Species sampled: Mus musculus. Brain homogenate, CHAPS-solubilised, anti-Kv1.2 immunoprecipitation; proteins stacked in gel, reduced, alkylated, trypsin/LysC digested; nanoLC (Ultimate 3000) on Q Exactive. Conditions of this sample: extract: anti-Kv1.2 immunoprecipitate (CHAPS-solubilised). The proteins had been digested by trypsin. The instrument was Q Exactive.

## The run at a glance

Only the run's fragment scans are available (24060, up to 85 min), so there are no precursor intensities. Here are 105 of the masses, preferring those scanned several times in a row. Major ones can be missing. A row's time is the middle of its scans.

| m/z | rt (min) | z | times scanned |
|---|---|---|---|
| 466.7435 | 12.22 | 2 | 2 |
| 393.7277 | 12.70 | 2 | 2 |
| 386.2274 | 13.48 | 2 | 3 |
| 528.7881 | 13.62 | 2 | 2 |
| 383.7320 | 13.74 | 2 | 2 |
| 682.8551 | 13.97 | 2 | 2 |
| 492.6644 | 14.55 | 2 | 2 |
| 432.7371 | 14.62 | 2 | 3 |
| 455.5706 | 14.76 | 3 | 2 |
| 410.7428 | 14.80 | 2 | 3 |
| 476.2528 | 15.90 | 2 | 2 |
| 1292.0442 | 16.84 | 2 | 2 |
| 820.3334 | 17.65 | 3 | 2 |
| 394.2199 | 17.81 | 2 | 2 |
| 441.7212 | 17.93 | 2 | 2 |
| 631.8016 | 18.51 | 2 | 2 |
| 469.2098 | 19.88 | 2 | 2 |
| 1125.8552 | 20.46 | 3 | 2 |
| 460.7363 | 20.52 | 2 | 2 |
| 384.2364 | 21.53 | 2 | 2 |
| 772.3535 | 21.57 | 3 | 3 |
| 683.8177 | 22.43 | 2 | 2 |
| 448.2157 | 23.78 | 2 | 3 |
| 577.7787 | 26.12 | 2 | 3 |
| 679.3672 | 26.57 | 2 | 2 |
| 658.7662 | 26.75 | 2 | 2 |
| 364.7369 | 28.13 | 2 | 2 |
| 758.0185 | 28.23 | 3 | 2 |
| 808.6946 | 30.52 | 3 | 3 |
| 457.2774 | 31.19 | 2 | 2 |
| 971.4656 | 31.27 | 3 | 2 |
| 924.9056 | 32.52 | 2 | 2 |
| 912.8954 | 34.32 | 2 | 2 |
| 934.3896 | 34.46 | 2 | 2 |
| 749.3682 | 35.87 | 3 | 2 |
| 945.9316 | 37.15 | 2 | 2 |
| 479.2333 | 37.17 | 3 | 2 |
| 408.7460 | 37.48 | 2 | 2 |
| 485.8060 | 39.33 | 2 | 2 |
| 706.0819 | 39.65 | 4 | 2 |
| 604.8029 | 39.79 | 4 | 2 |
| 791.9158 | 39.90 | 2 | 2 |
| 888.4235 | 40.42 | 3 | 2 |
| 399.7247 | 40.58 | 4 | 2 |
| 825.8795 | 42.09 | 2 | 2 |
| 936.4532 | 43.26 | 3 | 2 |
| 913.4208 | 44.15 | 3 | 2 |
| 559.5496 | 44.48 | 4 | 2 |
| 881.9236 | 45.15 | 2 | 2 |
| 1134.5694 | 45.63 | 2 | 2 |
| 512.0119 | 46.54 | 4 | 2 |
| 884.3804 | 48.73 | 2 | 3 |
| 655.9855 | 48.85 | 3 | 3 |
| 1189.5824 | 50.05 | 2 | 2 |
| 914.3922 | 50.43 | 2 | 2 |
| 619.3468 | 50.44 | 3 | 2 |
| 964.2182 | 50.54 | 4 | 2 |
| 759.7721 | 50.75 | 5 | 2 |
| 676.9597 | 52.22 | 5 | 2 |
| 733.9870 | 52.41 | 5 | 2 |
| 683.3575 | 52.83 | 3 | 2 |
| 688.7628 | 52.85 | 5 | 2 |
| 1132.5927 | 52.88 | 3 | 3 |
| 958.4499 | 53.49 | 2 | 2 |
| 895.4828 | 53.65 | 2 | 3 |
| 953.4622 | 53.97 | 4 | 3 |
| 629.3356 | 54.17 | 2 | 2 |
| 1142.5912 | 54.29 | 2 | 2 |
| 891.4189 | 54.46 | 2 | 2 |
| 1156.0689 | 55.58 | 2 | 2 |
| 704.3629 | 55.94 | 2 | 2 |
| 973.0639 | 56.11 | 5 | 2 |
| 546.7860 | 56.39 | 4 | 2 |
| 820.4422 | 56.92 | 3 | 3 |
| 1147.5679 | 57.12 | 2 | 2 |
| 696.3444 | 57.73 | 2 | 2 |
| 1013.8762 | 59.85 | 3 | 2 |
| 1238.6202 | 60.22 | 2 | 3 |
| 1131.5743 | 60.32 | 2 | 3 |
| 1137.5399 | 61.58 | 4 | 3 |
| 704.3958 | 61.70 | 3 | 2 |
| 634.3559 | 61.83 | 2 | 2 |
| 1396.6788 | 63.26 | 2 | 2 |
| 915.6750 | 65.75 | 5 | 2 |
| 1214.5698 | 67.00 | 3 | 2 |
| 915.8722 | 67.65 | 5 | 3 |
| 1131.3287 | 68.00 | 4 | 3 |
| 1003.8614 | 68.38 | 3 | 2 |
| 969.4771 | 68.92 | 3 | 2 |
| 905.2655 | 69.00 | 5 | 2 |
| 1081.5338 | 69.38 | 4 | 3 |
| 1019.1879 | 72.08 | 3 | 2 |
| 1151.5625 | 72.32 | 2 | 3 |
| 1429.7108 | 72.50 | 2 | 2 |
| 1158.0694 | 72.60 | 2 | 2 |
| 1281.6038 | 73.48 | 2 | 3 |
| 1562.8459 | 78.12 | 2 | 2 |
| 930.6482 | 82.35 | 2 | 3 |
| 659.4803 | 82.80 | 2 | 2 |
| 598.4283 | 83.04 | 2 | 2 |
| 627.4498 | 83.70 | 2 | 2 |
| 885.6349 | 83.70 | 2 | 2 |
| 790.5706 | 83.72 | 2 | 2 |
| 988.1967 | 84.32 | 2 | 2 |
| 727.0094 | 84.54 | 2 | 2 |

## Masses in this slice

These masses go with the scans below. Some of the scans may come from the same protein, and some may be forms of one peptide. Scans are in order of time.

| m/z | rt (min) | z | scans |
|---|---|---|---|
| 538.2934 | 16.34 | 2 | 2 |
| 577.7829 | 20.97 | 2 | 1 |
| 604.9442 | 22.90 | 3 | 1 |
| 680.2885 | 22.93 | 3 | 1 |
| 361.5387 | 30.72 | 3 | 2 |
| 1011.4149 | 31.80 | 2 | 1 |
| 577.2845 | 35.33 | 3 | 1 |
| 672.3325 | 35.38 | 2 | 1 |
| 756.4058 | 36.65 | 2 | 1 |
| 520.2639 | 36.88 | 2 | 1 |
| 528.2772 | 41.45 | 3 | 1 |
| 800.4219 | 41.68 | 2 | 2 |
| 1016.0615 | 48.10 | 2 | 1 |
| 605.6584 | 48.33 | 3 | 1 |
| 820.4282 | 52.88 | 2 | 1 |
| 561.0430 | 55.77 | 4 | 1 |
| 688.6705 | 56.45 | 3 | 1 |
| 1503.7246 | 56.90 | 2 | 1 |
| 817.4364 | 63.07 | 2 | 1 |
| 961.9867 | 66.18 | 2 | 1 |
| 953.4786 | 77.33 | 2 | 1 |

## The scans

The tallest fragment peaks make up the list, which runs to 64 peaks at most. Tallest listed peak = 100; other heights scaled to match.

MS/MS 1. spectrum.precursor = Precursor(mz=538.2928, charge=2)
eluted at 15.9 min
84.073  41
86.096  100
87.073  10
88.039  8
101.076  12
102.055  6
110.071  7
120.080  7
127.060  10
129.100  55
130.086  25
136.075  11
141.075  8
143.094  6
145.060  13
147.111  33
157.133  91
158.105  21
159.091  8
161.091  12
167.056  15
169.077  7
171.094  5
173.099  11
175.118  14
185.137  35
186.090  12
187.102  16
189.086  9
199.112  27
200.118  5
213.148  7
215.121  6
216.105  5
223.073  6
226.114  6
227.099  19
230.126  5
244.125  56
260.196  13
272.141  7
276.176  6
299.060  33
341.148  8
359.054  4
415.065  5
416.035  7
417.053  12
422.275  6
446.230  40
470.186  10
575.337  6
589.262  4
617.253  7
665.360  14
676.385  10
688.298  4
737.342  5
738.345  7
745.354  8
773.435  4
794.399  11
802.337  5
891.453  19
Fragment assignments: 147.111 y1 +K, 422.275 y3 +FK, 665.360 y5 +NE, 794.399 y6 +E, 891.453 y7 +P, 446.230 y7++, 130.086 y1-NH3, 157.133 a2, 470.186 internal PENE, 617.253 internal PENEF, 86.096 imm L/I, 102.055 imm E, 120.080 imm F
Interpretation: ALPENEFKK
Confidence: firm, 99%

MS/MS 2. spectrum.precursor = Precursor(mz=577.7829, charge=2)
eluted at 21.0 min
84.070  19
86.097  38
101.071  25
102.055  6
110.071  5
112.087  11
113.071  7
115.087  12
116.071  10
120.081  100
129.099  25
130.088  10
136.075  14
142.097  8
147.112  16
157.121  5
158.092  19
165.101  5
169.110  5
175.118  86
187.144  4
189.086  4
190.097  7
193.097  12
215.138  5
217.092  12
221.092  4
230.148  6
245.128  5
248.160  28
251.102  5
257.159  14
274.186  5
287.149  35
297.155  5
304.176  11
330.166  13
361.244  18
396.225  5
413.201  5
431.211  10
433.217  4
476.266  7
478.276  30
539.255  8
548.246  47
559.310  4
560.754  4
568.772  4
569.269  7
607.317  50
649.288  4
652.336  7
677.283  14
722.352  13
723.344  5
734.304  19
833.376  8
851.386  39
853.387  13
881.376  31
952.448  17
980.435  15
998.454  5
Fragment assignments: 175.118 y1 +R, 274.186 y2 +V, 478.276 y4 +GF, 607.317 y5 +E, 851.386 y7 +ED, 304.176 b2 +FR, 433.217 b3 +E, 548.246 b4 +D, 677.283 b5 +E, 734.304 b6 +G, 881.376 b7 +F, 980.435 b8 +V, 158.092 y1-NH3, 257.159 y2-NH3, 833.376 y7-H2O, 287.149 b2-NH3, 649.288 a5, 952.448 a8, 568.772 prec-H2O++, 569.269 prec-NH3++, 102.055 imm E, 112.087 imm R-NH3, 120.081 imm F
Interpretation: FREDEGFVR
Confidence: firm, 99%

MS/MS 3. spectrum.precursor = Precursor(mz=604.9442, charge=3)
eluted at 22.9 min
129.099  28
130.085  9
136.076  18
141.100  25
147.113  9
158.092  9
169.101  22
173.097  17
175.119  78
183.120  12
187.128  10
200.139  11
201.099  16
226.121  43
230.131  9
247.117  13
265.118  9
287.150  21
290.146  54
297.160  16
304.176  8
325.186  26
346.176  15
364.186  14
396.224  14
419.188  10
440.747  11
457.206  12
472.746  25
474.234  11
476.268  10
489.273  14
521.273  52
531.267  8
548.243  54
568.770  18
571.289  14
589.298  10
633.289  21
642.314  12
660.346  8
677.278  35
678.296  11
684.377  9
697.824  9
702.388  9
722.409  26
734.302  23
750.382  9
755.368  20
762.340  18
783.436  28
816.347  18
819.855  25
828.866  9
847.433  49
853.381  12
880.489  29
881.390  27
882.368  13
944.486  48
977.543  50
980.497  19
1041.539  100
Relative to scan 2, this peptide measures about 658.26 Da heavier. The peaks in common include that scan's b2, b4, b5, b6, b7 and y1.
Fragment assignments: 175.119 y1 +R, 290.146 y2 +D, 419.188 y3 +E, 304.176 b2 +FR, 548.243 b4 +ED, 677.278 b5 +E, 734.302 b6 +G, 881.390 b7 +F, 568.770 b9++ +VR, 633.289 b10++ +E, 697.824 b11++ +E, 762.340 b12++ +E, 819.855 b13++ +D, 158.092 y1-NH3, 816.347 y6-NH3, 287.150 b2-NH3, 853.381 a7
Interpretation: FREDEGFVREEEDR
Confidence: firm, 99%
Probable second peptide in the scan: APQVYTIPPPKEQM(ox)AK/3 at m/z 605.32, with 147.113 y1, 396.224 b4, 750.382 y6, 847.433 y7, 944.486 y8, 1041.539 y9

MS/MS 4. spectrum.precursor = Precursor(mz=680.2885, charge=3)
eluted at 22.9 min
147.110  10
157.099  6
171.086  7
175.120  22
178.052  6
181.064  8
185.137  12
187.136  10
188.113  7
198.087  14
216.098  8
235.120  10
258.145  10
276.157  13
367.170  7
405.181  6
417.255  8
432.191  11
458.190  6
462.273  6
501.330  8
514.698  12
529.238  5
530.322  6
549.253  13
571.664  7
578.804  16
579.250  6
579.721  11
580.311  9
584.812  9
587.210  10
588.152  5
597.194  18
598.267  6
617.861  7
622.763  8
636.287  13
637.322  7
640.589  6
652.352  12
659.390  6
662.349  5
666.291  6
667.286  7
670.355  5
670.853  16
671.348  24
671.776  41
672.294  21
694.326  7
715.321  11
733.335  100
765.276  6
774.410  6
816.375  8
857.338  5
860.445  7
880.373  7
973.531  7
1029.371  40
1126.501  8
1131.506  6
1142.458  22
Fragment assignments: 147.110 y1 +K, 276.157 y2 +E, 549.253 y5 +GSE, 636.287 y6 +S, 733.335 y7 +P, 367.170 y7++, 880.373 y8 +M(ox), 598.267 y11++ +SDL, 216.098 b2 +QS, 258.145 y2-H2O, 715.321 y7-H2O, 816.375 y8-CH4SO, 198.087 b2-H2O, 432.191 b4-H2O, 529.238 b5-H2O, 666.291 b6-H2O, 667.286 b6-NH3, 1029.371 b9-NH3, 514.698 b9-H2O++, 1142.458 b10-NH3, 235.120 internal PH, 458.190 internal PSGSE
Interpretation: QSSFPHC(cam)SDLM(ox)PSGSEEK
Confidence: good, 90%

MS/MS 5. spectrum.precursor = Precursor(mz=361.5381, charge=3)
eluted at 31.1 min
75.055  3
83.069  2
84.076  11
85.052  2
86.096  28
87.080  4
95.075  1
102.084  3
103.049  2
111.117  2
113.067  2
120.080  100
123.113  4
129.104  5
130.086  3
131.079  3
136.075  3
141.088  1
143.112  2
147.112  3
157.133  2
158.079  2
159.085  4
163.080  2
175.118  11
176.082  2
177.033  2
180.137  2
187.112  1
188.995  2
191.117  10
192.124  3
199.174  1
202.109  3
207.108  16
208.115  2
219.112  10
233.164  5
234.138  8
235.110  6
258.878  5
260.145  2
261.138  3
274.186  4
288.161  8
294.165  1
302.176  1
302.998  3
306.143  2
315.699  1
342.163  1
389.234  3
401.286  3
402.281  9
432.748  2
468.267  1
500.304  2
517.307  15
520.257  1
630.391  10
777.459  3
Fragment assignments: 175.118 y1 +R, 274.186 y2 +V, 402.281 y3 +K, 517.307 y4 +D, 630.391 y5 +I, 315.699 y5++, 777.459 y6 +F, 389.234 y6++, 432.748 y7++ +S, 468.267 y8++ +A, 219.112 b2 +FA, 306.143 b3 +S, 191.117 a2, 86.096 imm L/I, 120.080 imm F
Interpretation: FASFIDKVR
Confidence: firm, 99%

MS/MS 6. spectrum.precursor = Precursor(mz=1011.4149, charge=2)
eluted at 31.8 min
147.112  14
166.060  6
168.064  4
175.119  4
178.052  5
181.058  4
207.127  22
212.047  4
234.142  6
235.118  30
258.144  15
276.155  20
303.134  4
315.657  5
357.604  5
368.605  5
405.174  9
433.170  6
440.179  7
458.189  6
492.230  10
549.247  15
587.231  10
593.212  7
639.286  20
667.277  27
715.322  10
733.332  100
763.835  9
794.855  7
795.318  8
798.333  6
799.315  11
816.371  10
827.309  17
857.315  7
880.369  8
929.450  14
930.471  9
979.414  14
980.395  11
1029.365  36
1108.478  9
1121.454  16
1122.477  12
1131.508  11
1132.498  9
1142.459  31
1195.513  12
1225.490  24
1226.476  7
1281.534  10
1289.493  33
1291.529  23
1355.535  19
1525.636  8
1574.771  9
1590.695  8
Relative to scan 4, the neutral mass is about 17.03 Da lighter. Shared peaks include scan 4's y1, y2, y5, y7 and y8.
Fragment assignments: 147.112 y1 +K, 276.155 y2 +E, 492.230 y4 +SE, 549.247 y5 +G, 733.332 y7 +PS, 880.369 y8 +M(ox), 1108.478 y10 +DL, 1195.513 y11 +S, 1355.535 y12 +C(cam), 795.318 y14++ +PH, 433.170 b4, 667.277 b6 +PH, 827.309 b7 +C(cam), 1029.365 b9 +SD, 1142.459 b10 +L, 1289.493 b11 +M(ox), 258.144 y2-H2O, 715.322 y7-H2O, 816.371 y8-CH4SO, 929.450 y9-CH4SO, 1131.508 y11-CH4SO, 181.058 b2-H2O, 1225.490 b11-CH4SO, 405.174 a4, 639.286 a6, 799.315 a7, 979.414 prec-CH4SO++, 235.118 internal PH, 458.189 internal PSGSE, 587.231 internal PSGSEE
Interpretation: (pyro)-QSSFPHC(cam)SDLM(ox)PSGSEEK
Confidence: firm, 99%

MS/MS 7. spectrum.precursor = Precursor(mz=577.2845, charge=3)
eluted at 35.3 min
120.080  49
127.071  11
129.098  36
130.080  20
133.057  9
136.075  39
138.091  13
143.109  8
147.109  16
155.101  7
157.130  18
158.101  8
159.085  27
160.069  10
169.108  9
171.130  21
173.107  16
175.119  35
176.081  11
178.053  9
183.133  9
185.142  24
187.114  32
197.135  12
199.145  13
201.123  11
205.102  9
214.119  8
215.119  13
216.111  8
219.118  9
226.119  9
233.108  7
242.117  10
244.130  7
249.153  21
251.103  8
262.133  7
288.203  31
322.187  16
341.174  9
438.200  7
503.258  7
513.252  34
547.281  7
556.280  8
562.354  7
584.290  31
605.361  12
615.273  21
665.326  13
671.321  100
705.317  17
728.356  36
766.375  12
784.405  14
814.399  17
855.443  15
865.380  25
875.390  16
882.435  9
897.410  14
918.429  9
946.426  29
Fragment assignments: 175.119 y1 +R, 513.252 y5, 584.290 y6 +A, 671.321 y7 +S, 784.405 y8 +L, 855.443 y9 +A, 615.273 b5, 728.356 b6 +I, 875.390 b7 +M(ox), 438.200 b7++, 946.426 b8 +A, 882.435 b8-CH4SO, 918.429 a8
Interpretation: DDRDLIM(ox)ALSAGGHSR
Confidence: firm, 99%

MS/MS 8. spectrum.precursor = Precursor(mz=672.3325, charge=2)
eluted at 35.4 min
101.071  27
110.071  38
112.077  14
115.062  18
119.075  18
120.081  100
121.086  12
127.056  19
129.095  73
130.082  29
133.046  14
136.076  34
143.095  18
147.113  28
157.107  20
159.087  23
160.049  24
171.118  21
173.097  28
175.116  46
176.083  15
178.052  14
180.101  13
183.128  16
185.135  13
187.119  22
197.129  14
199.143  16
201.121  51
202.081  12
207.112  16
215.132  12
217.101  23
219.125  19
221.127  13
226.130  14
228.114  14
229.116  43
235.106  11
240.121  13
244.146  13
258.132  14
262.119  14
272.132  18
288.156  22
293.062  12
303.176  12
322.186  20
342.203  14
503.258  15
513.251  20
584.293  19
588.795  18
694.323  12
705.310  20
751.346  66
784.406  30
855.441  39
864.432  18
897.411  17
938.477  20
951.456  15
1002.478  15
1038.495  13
Relative to scan 7, this peptide measures about 386.18 Da lighter. Shared peaks include scan 7's y1, y5, y6, y8 and y9.
Fragment assignments: 175.116 y1 +R, 513.251 y5, 584.293 y6 +A, 784.406 y8 +LS, 855.441 y9 +A, 1002.478 y10 +M(ox), 229.116 b2 +DL, 342.203 b3 +I, 157.107 y1-H2O, 938.477 y10-CH4SO, 201.121 a2, 110.071 imm H
Interpretation: DLIM(ox)ALSAGGHSR
Confidence: good, 90%

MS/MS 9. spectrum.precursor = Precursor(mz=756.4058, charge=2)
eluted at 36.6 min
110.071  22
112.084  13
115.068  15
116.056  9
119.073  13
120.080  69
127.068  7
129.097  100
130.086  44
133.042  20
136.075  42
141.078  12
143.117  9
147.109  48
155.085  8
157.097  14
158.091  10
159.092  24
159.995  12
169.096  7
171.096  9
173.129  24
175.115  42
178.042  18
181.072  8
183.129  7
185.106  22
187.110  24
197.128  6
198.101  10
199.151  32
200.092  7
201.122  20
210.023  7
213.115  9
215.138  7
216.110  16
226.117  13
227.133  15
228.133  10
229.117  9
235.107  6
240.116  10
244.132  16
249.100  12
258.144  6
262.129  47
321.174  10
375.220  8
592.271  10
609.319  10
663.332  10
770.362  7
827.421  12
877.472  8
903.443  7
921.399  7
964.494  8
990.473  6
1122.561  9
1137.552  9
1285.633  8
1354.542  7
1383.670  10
Fragment assignments: 147.109 y1 +K, 375.220 y3 +ID, 609.319 y5 +SF, 827.421 y7 +FA, 1383.670 y12, 1137.552 b10, 130.086 y1-NH3, 663.332 y6-NH3, 120.080 imm F
Interpretation: KSLNNQFASFIDK
Confidence: fair, 65%
Other contenders: anything else (speculative, 35%)

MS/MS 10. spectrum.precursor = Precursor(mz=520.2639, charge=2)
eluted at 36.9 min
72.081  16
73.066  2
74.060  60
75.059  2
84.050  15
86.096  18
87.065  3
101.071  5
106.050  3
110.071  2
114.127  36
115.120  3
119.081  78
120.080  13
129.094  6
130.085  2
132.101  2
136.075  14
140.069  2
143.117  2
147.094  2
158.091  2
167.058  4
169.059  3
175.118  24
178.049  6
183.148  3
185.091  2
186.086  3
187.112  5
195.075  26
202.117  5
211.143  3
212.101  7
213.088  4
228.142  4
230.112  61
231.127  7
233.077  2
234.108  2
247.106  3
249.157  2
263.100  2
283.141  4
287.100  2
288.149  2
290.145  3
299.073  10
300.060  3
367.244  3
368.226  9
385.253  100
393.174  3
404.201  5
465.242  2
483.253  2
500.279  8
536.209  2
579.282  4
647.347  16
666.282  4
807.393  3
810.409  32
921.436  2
Fragment assignments: 175.118 y1 +R, 385.253 y3 +PL, 500.279 y4 +D, 647.347 y5 +F, 810.409 y6 +Y, 230.112 b2 +TQ, 393.174 b3 +Y, 158.091 y1-NH3, 367.244 y3-H2O, 368.226 y3-NH3, 483.253 y4-NH3, 921.436 y7-NH3, 212.101 b2-H2O, 213.088 b2-NH3, 74.060 a1, 202.117 a2, 183.148 internal PL-CO, 211.143 internal PL, 263.100 internal FD, 86.096 imm L/I, 101.071 imm Q, 120.080 imm F, 136.075 imm Y
Interpretation: TQYFDPLR
Confidence: firm, 99%

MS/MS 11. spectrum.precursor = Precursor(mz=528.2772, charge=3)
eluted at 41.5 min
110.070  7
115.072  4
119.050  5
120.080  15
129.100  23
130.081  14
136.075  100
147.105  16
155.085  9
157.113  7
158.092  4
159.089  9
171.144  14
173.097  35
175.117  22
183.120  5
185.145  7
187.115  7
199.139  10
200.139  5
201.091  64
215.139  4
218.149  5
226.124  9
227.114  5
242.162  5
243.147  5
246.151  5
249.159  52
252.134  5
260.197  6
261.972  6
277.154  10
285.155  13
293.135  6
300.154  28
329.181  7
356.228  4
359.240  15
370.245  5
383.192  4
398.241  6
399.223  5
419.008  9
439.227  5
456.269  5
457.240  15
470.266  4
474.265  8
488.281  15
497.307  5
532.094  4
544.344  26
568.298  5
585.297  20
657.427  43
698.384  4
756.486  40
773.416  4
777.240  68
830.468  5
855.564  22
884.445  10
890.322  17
Fragment assignments: no ion series assigned
Interpretation: not identified

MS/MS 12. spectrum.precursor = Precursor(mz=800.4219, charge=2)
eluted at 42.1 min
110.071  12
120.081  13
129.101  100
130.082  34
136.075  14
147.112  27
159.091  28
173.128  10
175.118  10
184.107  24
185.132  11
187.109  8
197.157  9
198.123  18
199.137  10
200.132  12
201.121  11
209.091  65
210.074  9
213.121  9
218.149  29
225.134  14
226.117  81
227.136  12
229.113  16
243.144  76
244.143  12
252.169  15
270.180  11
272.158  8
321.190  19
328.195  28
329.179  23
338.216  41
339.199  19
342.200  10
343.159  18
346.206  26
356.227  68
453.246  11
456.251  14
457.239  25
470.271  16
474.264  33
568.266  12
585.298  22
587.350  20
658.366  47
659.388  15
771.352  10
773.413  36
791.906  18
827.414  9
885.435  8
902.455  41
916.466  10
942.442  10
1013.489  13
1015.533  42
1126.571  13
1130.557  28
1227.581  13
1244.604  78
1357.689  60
Fragment assignments: 147.112 y1 +K, 218.149 y2 +A, 346.206 y3 +Q, 474.264 y4 +Q, 587.350 y5 +L, 773.413 y7 +DA, 902.455 y8 +E, 1015.533 y9 +L, 1130.557 y10 +D, 1244.604 y11 +N, 1357.689 y12 +L, 243.144 b2 +NK, 356.227 b3 +L, 470.271 b4 +N, 585.298 b5 +D, 827.414 b7 +LE, 942.442 b8 +D, 1013.489 b9 +A, 1126.571 b10 +L, 129.101 y1-H2O, 201.121 y2-NH3, 328.195 y3-H2O, 329.179 y3-NH3, 456.251 y4-H2O, 457.239 y4-NH3, 885.435 y8-NH3, 1227.581 y11-NH3, 225.134 b2-H2O, 226.117 b2-NH3, 338.216 b3-H2O, 339.199 b3-NH3, 453.246 b4-NH3, 568.266 b5-NH3, 791.906 prec-NH3++, 343.159 internal LND
Interpretation: NKLNDLEDALQQAK
Confidence: firm, 99%

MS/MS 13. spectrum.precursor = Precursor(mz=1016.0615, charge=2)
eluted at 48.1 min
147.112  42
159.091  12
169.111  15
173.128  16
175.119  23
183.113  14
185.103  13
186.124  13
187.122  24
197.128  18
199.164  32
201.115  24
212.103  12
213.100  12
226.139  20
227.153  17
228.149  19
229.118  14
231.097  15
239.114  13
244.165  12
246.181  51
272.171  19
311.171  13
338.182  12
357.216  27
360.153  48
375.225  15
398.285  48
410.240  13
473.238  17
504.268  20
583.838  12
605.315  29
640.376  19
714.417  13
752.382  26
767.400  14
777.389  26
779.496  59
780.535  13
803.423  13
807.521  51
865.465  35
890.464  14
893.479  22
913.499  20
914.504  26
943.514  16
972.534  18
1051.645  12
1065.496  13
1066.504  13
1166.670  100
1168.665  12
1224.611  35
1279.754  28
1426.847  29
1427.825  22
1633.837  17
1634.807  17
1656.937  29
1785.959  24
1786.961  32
Fragment assignments: 147.112 y1 +K, 246.181 y2 +V, 375.225 y3 +E, 504.268 y4 +E, 605.315 y5 +T, 752.382 y6 +F, 865.465 y7 +I, 1224.611 y10 +PFD, 1633.837 y14, 398.285 b3 +LKR, 807.521 b7, 1051.645 b9 +PF, 1166.670 b10 +D, 583.838 b10++, 1279.754 b11 +I, 640.376 b11++, 1656.937 b14 +FTE, 1785.959 b15 +E, 893.479 b15++, 357.216 y3-H2O, 197.128 internal PV, 229.118 internal DI, 231.097 internal TE, 311.171 internal PVN, 360.153 internal PFD, 410.240 internal PVNV, 473.238 internal PFDI, 1786.961 b15 isotope
Interpretation: LKRPVNVPFDIFTEEVK
Confidence: firm, 99%

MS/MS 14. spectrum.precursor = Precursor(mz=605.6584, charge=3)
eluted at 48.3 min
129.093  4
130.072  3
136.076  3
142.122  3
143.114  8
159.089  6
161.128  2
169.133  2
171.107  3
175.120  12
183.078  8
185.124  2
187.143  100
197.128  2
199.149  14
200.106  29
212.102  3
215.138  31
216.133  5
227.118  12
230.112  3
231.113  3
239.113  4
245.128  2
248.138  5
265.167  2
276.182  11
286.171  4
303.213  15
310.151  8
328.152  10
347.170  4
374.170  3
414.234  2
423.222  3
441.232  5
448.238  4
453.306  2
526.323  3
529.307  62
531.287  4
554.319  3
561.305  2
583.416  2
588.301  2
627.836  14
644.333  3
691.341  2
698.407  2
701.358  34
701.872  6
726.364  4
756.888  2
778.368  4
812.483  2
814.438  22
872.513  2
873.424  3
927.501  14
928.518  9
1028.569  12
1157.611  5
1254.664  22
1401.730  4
Fragment assignments: 175.120 y1 +R, 303.213 y2 +K, 529.307 y4 +PE, 644.333 y5 +D, 701.358 y6 +G, 814.438 y7 +L, 1028.569 y9 +TL, 1157.611 y10 +E, 1254.664 y11 +P, 627.836 y11++, 1401.730 y12 +F, 215.138 b2 +TL, 414.234 b4 +AQ, 561.305 b5 +F, 756.888 y13-NH3++, 197.128 b2-H2O, 187.143 a2, 245.128 internal FP, 347.170 internal AQF, 374.170 internal FPE, 441.232 internal PETL, 554.319 internal PETLL
Interpretation: TLAQFPETLLGDPEKR
Confidence: firm, 99%

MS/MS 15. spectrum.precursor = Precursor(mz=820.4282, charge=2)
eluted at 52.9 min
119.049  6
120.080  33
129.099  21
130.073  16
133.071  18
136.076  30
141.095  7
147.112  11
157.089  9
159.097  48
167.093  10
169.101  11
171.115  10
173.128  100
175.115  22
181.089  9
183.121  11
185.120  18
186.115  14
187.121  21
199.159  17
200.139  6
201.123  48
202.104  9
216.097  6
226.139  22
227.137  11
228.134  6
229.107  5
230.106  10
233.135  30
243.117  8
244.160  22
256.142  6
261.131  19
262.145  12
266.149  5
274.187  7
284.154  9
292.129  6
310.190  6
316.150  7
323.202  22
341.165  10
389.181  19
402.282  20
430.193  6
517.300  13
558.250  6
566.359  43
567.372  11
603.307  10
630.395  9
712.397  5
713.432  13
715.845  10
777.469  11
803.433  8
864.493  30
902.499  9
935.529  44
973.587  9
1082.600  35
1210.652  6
Relative to scan 5, the neutral mass is about 557.25 Da heavier. The peaks in common include that scan's y2, y3, y5 and y6.
Fragment assignments: 274.187 y2 +VR, 402.282 y3 +K, 630.395 y5 +ID, 777.469 y6 +F, 864.493 y7 +S, 935.529 y8 +A, 1082.600 y9 +F, 1210.652 y10 +Q, 201.123 b2 +SL, 316.150 b3 +N(deam), 430.193 b4 +N, 558.250 b5 +Q, 173.128 a2, 120.080 imm F
Interpretation: SLN(deam)NQFASFIDKVR
Confidence: good, 95%

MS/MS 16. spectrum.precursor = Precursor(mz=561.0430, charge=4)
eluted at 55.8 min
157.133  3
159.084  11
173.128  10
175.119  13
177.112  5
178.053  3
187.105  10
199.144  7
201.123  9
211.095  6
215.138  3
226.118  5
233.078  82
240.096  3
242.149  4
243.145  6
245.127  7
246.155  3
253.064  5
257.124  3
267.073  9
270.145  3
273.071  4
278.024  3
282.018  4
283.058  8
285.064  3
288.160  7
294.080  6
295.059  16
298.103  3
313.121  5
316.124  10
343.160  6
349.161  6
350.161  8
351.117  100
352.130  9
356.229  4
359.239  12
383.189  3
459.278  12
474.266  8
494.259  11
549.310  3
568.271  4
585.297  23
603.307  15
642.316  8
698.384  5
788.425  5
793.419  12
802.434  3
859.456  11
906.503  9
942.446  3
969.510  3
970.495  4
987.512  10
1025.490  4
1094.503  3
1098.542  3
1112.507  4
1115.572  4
Compared with scan 12, this peptide measures about 641.31 Da heavier. Shared peaks include that scan's b2, b3, b5 and b8. Moved by the same mass: scan 12's y1 to 788.425 (y6 here), y2 to 859.456 (y7 here), y3 to 987.512 (y8 here), y4 to 1115.572 (y9 here).
Fragment assignments: 175.119 y1 +R, 246.155 y2 +A, 359.239 y3 +L, 474.266 y4 +D, 603.307 y5 +E, 788.425 y6 +K(cam), 859.456 y7 +A, 987.512 y8 +Q, 494.259 y8++, 1115.572 y9 +Q, 243.145 b2 +NK, 356.229 b3 +L, 585.297 b5 +ND, 698.384 b6 +L, 942.446 b8 +ED, 969.510 y8-H2O, 970.495 y8-NH3, 1098.542 y9-NH3, 226.118 b2-NH3, 568.271 b5-NH3, 1025.490 b18-NH3++, 343.160 internal LND
Interpretation: NKLNDLEDALQQAK(cam)EDLAR
Confidence: fair, 65%
Other contenders: NKLNDLEDALQQAKE(cam)DLAR (speculative, 10%); anything else (speculative, 25%)

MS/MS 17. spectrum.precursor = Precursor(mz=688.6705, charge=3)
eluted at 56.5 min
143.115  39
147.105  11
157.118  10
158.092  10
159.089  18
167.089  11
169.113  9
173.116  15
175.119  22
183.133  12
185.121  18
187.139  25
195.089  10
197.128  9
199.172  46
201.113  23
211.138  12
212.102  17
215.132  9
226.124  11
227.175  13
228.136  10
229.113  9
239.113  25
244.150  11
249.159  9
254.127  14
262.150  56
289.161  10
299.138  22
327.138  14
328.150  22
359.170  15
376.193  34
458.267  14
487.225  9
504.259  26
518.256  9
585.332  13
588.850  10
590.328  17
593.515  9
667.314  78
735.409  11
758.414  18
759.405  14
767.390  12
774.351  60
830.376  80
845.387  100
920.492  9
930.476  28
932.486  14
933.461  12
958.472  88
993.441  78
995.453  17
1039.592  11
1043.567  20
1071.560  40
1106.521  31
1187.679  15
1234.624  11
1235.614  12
Fragment assignments: 175.119 y1 +R, 289.161 y3 +GG, 376.193 y4 +S, 667.314 y6 +YQ, 830.376 y7 +Y, 993.441 y8 +Y, 1106.521 y9 +L, 774.351 b6, 845.387 b7 +A, 958.472 b8 +I, 1071.560 b9 +L, 1234.624 b10 +Y, 158.092 y1-NH3, 359.170 y4-NH3, 487.225 y5-NH3, 254.127 b2-NH3, 930.476 a8, 1043.567 a9, 227.175 internal IL
Interpretation: NRPSFD(cam)AILYYYQSGGR
Confidence: tentative, 60%
Other contenders: anything else (tentative, 40%)

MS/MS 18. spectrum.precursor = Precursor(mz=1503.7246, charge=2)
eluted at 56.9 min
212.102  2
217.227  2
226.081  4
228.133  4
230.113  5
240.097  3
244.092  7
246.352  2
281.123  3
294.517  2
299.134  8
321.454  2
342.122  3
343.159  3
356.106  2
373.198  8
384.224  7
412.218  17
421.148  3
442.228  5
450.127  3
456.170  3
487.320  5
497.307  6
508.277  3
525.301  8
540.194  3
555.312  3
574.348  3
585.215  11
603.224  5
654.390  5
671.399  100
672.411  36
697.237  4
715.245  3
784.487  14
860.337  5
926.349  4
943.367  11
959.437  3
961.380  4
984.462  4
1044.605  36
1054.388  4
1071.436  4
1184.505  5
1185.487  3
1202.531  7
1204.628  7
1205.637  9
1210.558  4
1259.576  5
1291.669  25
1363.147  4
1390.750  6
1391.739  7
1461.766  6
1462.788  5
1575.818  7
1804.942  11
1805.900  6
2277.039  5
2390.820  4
Fragment assignments: 487.320 y4, 574.348 y5 +S, 671.399 y6 +P, 784.487 y7 +L, 1044.605 y9 +PY, 1204.628 y10 +C(cam), 1291.669 y11 +S, 1390.750 y12 +V, 1461.766 y13 +A, 1575.818 y14 +N, 1804.942 y16 +TQ, 603.224 b5, 860.337 b7 +EQ, 961.380 b8 +T, 1202.531 b10 +QL, 654.390 y6-NH3, 456.170 b4-H2O, 585.215 b5-H2O, 715.245 b6-NH3, 943.367 b8-H2O, 1071.436 b9-H2O, 1184.505 b10-H2O, 1185.487 b10-NH3, 212.102 internal QT-H2O, 226.081 internal EN-H2O, 228.133 internal NL, 230.113 internal QT, 244.092 internal EN, 281.123 internal PSN-H2O, 299.134 internal PSN, 412.218 internal LPSN, 525.301 internal PSNLL, 1205.637 y10 isotope
Interpretation: ETENEEQTQLTQNAVSC(cam)PYLPSNLLK
Confidence: firm, 99%

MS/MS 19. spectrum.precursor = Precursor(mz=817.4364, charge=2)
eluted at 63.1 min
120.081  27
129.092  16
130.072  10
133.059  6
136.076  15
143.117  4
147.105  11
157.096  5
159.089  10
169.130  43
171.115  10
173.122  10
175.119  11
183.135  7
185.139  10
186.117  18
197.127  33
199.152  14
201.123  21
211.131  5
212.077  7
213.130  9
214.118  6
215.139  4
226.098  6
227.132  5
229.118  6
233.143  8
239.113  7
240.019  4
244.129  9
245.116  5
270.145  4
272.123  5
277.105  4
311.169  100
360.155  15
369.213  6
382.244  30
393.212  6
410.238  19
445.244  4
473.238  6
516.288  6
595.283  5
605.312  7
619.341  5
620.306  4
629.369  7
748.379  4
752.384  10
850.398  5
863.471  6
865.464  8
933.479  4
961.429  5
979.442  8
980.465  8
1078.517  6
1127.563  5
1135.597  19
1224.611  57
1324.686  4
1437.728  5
Against scan 13, the neutral mass is about 397.25 Da lighter. Shared peaks include scan 13's y5, y6, y7 and y10.
Fragment assignments: 605.312 y5, 752.384 y6 +F, 865.464 y7 +I, 1127.563 y9 +FD, 1224.611 y10 +P, 1437.728 y12 +NV, 197.127 b2 +PV, 311.169 b3 +N, 410.238 b4 +V, 393.212 b4-NH3, 382.244 a4, 360.155 internal PFD, 473.238 internal PFDI, 620.306 internal PFDIF, 120.081 imm F
Interpretation: PVNVPFDIFTEEVK
Confidence: firm, 99%

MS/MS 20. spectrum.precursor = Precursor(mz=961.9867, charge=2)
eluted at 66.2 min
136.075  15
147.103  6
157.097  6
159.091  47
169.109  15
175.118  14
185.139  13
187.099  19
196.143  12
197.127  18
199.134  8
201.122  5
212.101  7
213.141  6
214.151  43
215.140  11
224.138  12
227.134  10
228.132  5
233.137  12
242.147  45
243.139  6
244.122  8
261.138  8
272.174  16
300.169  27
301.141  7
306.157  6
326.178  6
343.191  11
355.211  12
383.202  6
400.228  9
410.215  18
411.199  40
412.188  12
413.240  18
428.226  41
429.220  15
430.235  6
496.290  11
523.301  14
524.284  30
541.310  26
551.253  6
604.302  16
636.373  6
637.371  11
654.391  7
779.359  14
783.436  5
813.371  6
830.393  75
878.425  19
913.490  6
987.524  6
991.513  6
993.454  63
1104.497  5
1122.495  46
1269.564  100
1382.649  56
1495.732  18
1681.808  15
Fragment assignments: 175.118 y1 +R, 430.235 y4 +SPA, 604.302 y6 +SS, 830.393 y8 +PE, 993.454 y9 +Y, 1122.495 y10 +E, 1269.564 y11 +F, 1382.649 y12 +L, 1495.732 y13 +L, 1681.808 y14 +W, 242.147 b2 +QI, 428.226 b3 +W, 541.310 b4 +L, 654.391 b5 +L, 326.178 y3-NH3, 813.371 y8-NH3, 1104.497 y10-H2O, 224.138 b2-H2O, 410.215 b3-H2O, 411.199 b3-NH3, 523.301 b4-H2O, 524.284 b4-NH3, 637.371 b5-NH3, 214.151 a2, 400.228 a3, 272.174 internal IW-CO, 300.169 internal IW, 136.075 imm Y, 159.091 imm W
Interpretation: QIWLLFEYPESSSPAR
Confidence: firm, 99%

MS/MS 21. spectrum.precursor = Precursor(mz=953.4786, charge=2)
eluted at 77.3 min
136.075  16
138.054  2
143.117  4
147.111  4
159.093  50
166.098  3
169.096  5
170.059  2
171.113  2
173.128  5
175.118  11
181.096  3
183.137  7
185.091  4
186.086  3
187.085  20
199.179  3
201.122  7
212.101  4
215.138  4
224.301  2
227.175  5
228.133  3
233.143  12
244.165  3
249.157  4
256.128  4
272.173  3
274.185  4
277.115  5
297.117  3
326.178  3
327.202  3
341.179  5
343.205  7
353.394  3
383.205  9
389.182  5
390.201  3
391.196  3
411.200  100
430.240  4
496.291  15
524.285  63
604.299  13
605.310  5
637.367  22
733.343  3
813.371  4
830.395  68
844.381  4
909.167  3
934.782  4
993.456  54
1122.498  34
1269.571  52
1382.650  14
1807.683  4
Relative to scan 20, the neutral mass is about 17.02 Da lighter. The peaks in common include scan 20's y1, y4, y6, y8, y9, y10, y11 and y12. Moved by the same mass: that scan's b3 to 411.200, b4 to 524.285, b5 to 637.367.
Fragment assignments: 175.118 y1 +R, 343.205 y3 +PA, 430.240 y4 +S, 604.299 y6 +SS, 733.343 y7 +E, 830.395 y8 +P, 993.456 y9 +Y, 1122.498 y10 +E, 1269.571 y11 +F, 1382.650 y12 +L, 411.200 b3 +(pyro)-QIW, 524.285 b4 +L, 637.367 b5 +L, 326.178 y3-NH3, 813.371 y8-NH3, 383.205 a3, 496.291 a4, 169.096 internal PA, 185.091 internal SP, 199.179 internal LL-CO, 227.175 internal LL, 256.128 internal SPA, 277.115 internal FE, 390.201 internal LFE, 136.075 imm Y, 159.093 imm W
Interpretation: (pyro)-QIWLLFEYPESSSPAR
Confidence: firm, 99%

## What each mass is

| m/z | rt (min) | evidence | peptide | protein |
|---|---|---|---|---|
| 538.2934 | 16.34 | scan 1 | ALPENEFKK | Kcna4 |
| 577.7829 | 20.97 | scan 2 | FREDEGFVR | Kcna4 |
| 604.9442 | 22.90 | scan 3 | FREDEGFVREEEDR | Kcna4 |
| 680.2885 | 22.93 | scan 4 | QSSFPHC(cam)SDLM(ox)PSGSEEK | Kcna4 |
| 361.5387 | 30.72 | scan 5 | FASFIDKVR | KRT1 of Homo sapiens (or a close relative), a contaminant |
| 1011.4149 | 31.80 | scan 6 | (pyro)-QSSFPHC(cam)SDLM(ox)PSGSEEK | Kcna4 |
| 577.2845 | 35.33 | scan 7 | DDRDLIM(ox)ALSAGGHSR | Kcna4 |
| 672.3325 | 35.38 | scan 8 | DLIM(ox)ALSAGGHSR | Kcna4 |
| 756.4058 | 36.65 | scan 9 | KSLNNQFASFIDK (uncertain) | KRT1 of Homo sapiens (or a close relative), a contaminant, if the peptide is right |
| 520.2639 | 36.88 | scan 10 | TQYFDPLR | Kcna4 |
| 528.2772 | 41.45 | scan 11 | unknown | - |
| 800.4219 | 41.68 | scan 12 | NKLNDLEDALQQAK | KRT1 of Homo sapiens (or a close relative), a contaminant |
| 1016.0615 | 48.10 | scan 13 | LKRPVNVPFDIFTEEVK | Kcna4 |
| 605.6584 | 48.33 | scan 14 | TLAQFPETLLGDPEKR | Kcna4 |
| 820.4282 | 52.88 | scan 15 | SLN(deam)NQFASFIDKVR | KRT1 of Homo sapiens (or a close relative), a contaminant |
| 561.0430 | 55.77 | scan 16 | NKLNDLEDALQQAK(cam)EDLAR (uncertain) | KRT1 of Homo sapiens (or a close relative), a contaminant, if the peptide is right |
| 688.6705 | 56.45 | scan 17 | NRPSFD(cam)AILYYYQSGGR (uncertain) | Kcna4 (or a close relative), if the peptide is right |
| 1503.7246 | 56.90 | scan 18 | ETENEEQTQLTQNAVSC(cam)PYLPSNLLK | Kcna4 |
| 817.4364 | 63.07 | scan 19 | PVNVPFDIFTEEVK | Kcna4 |
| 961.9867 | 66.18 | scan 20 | QIWLLFEYPESSSPAR | Kcna4 |
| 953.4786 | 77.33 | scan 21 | (pyro)-QIWLLFEYPESSSPAR | Kcna4 |

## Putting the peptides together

- Scans 1, 2, 3, 4, 6, 7, 8, 10, 13, 14, 18, 19, 20 and 21: 12 peptides of Potassium voltage-gated channel subfamily A member 4 (Kcna4, Q61423). These scans cover residues 99-116, 194-217, 242-258, 270-308, 335-350 and 571-596 of its 654 residues. Scan 17 may belong here too.
- Scans 5, 12 and 15: 3 peptides of Keratin, type II cytoskeletal 1 (KRT1, P04264, Homo sapiens), a common contaminant. These scans cover residues 186-199 and 442-455 of its 644 residues. 1 of the peptides could also come from a close relative. Scans 9 and 16 may belong here too.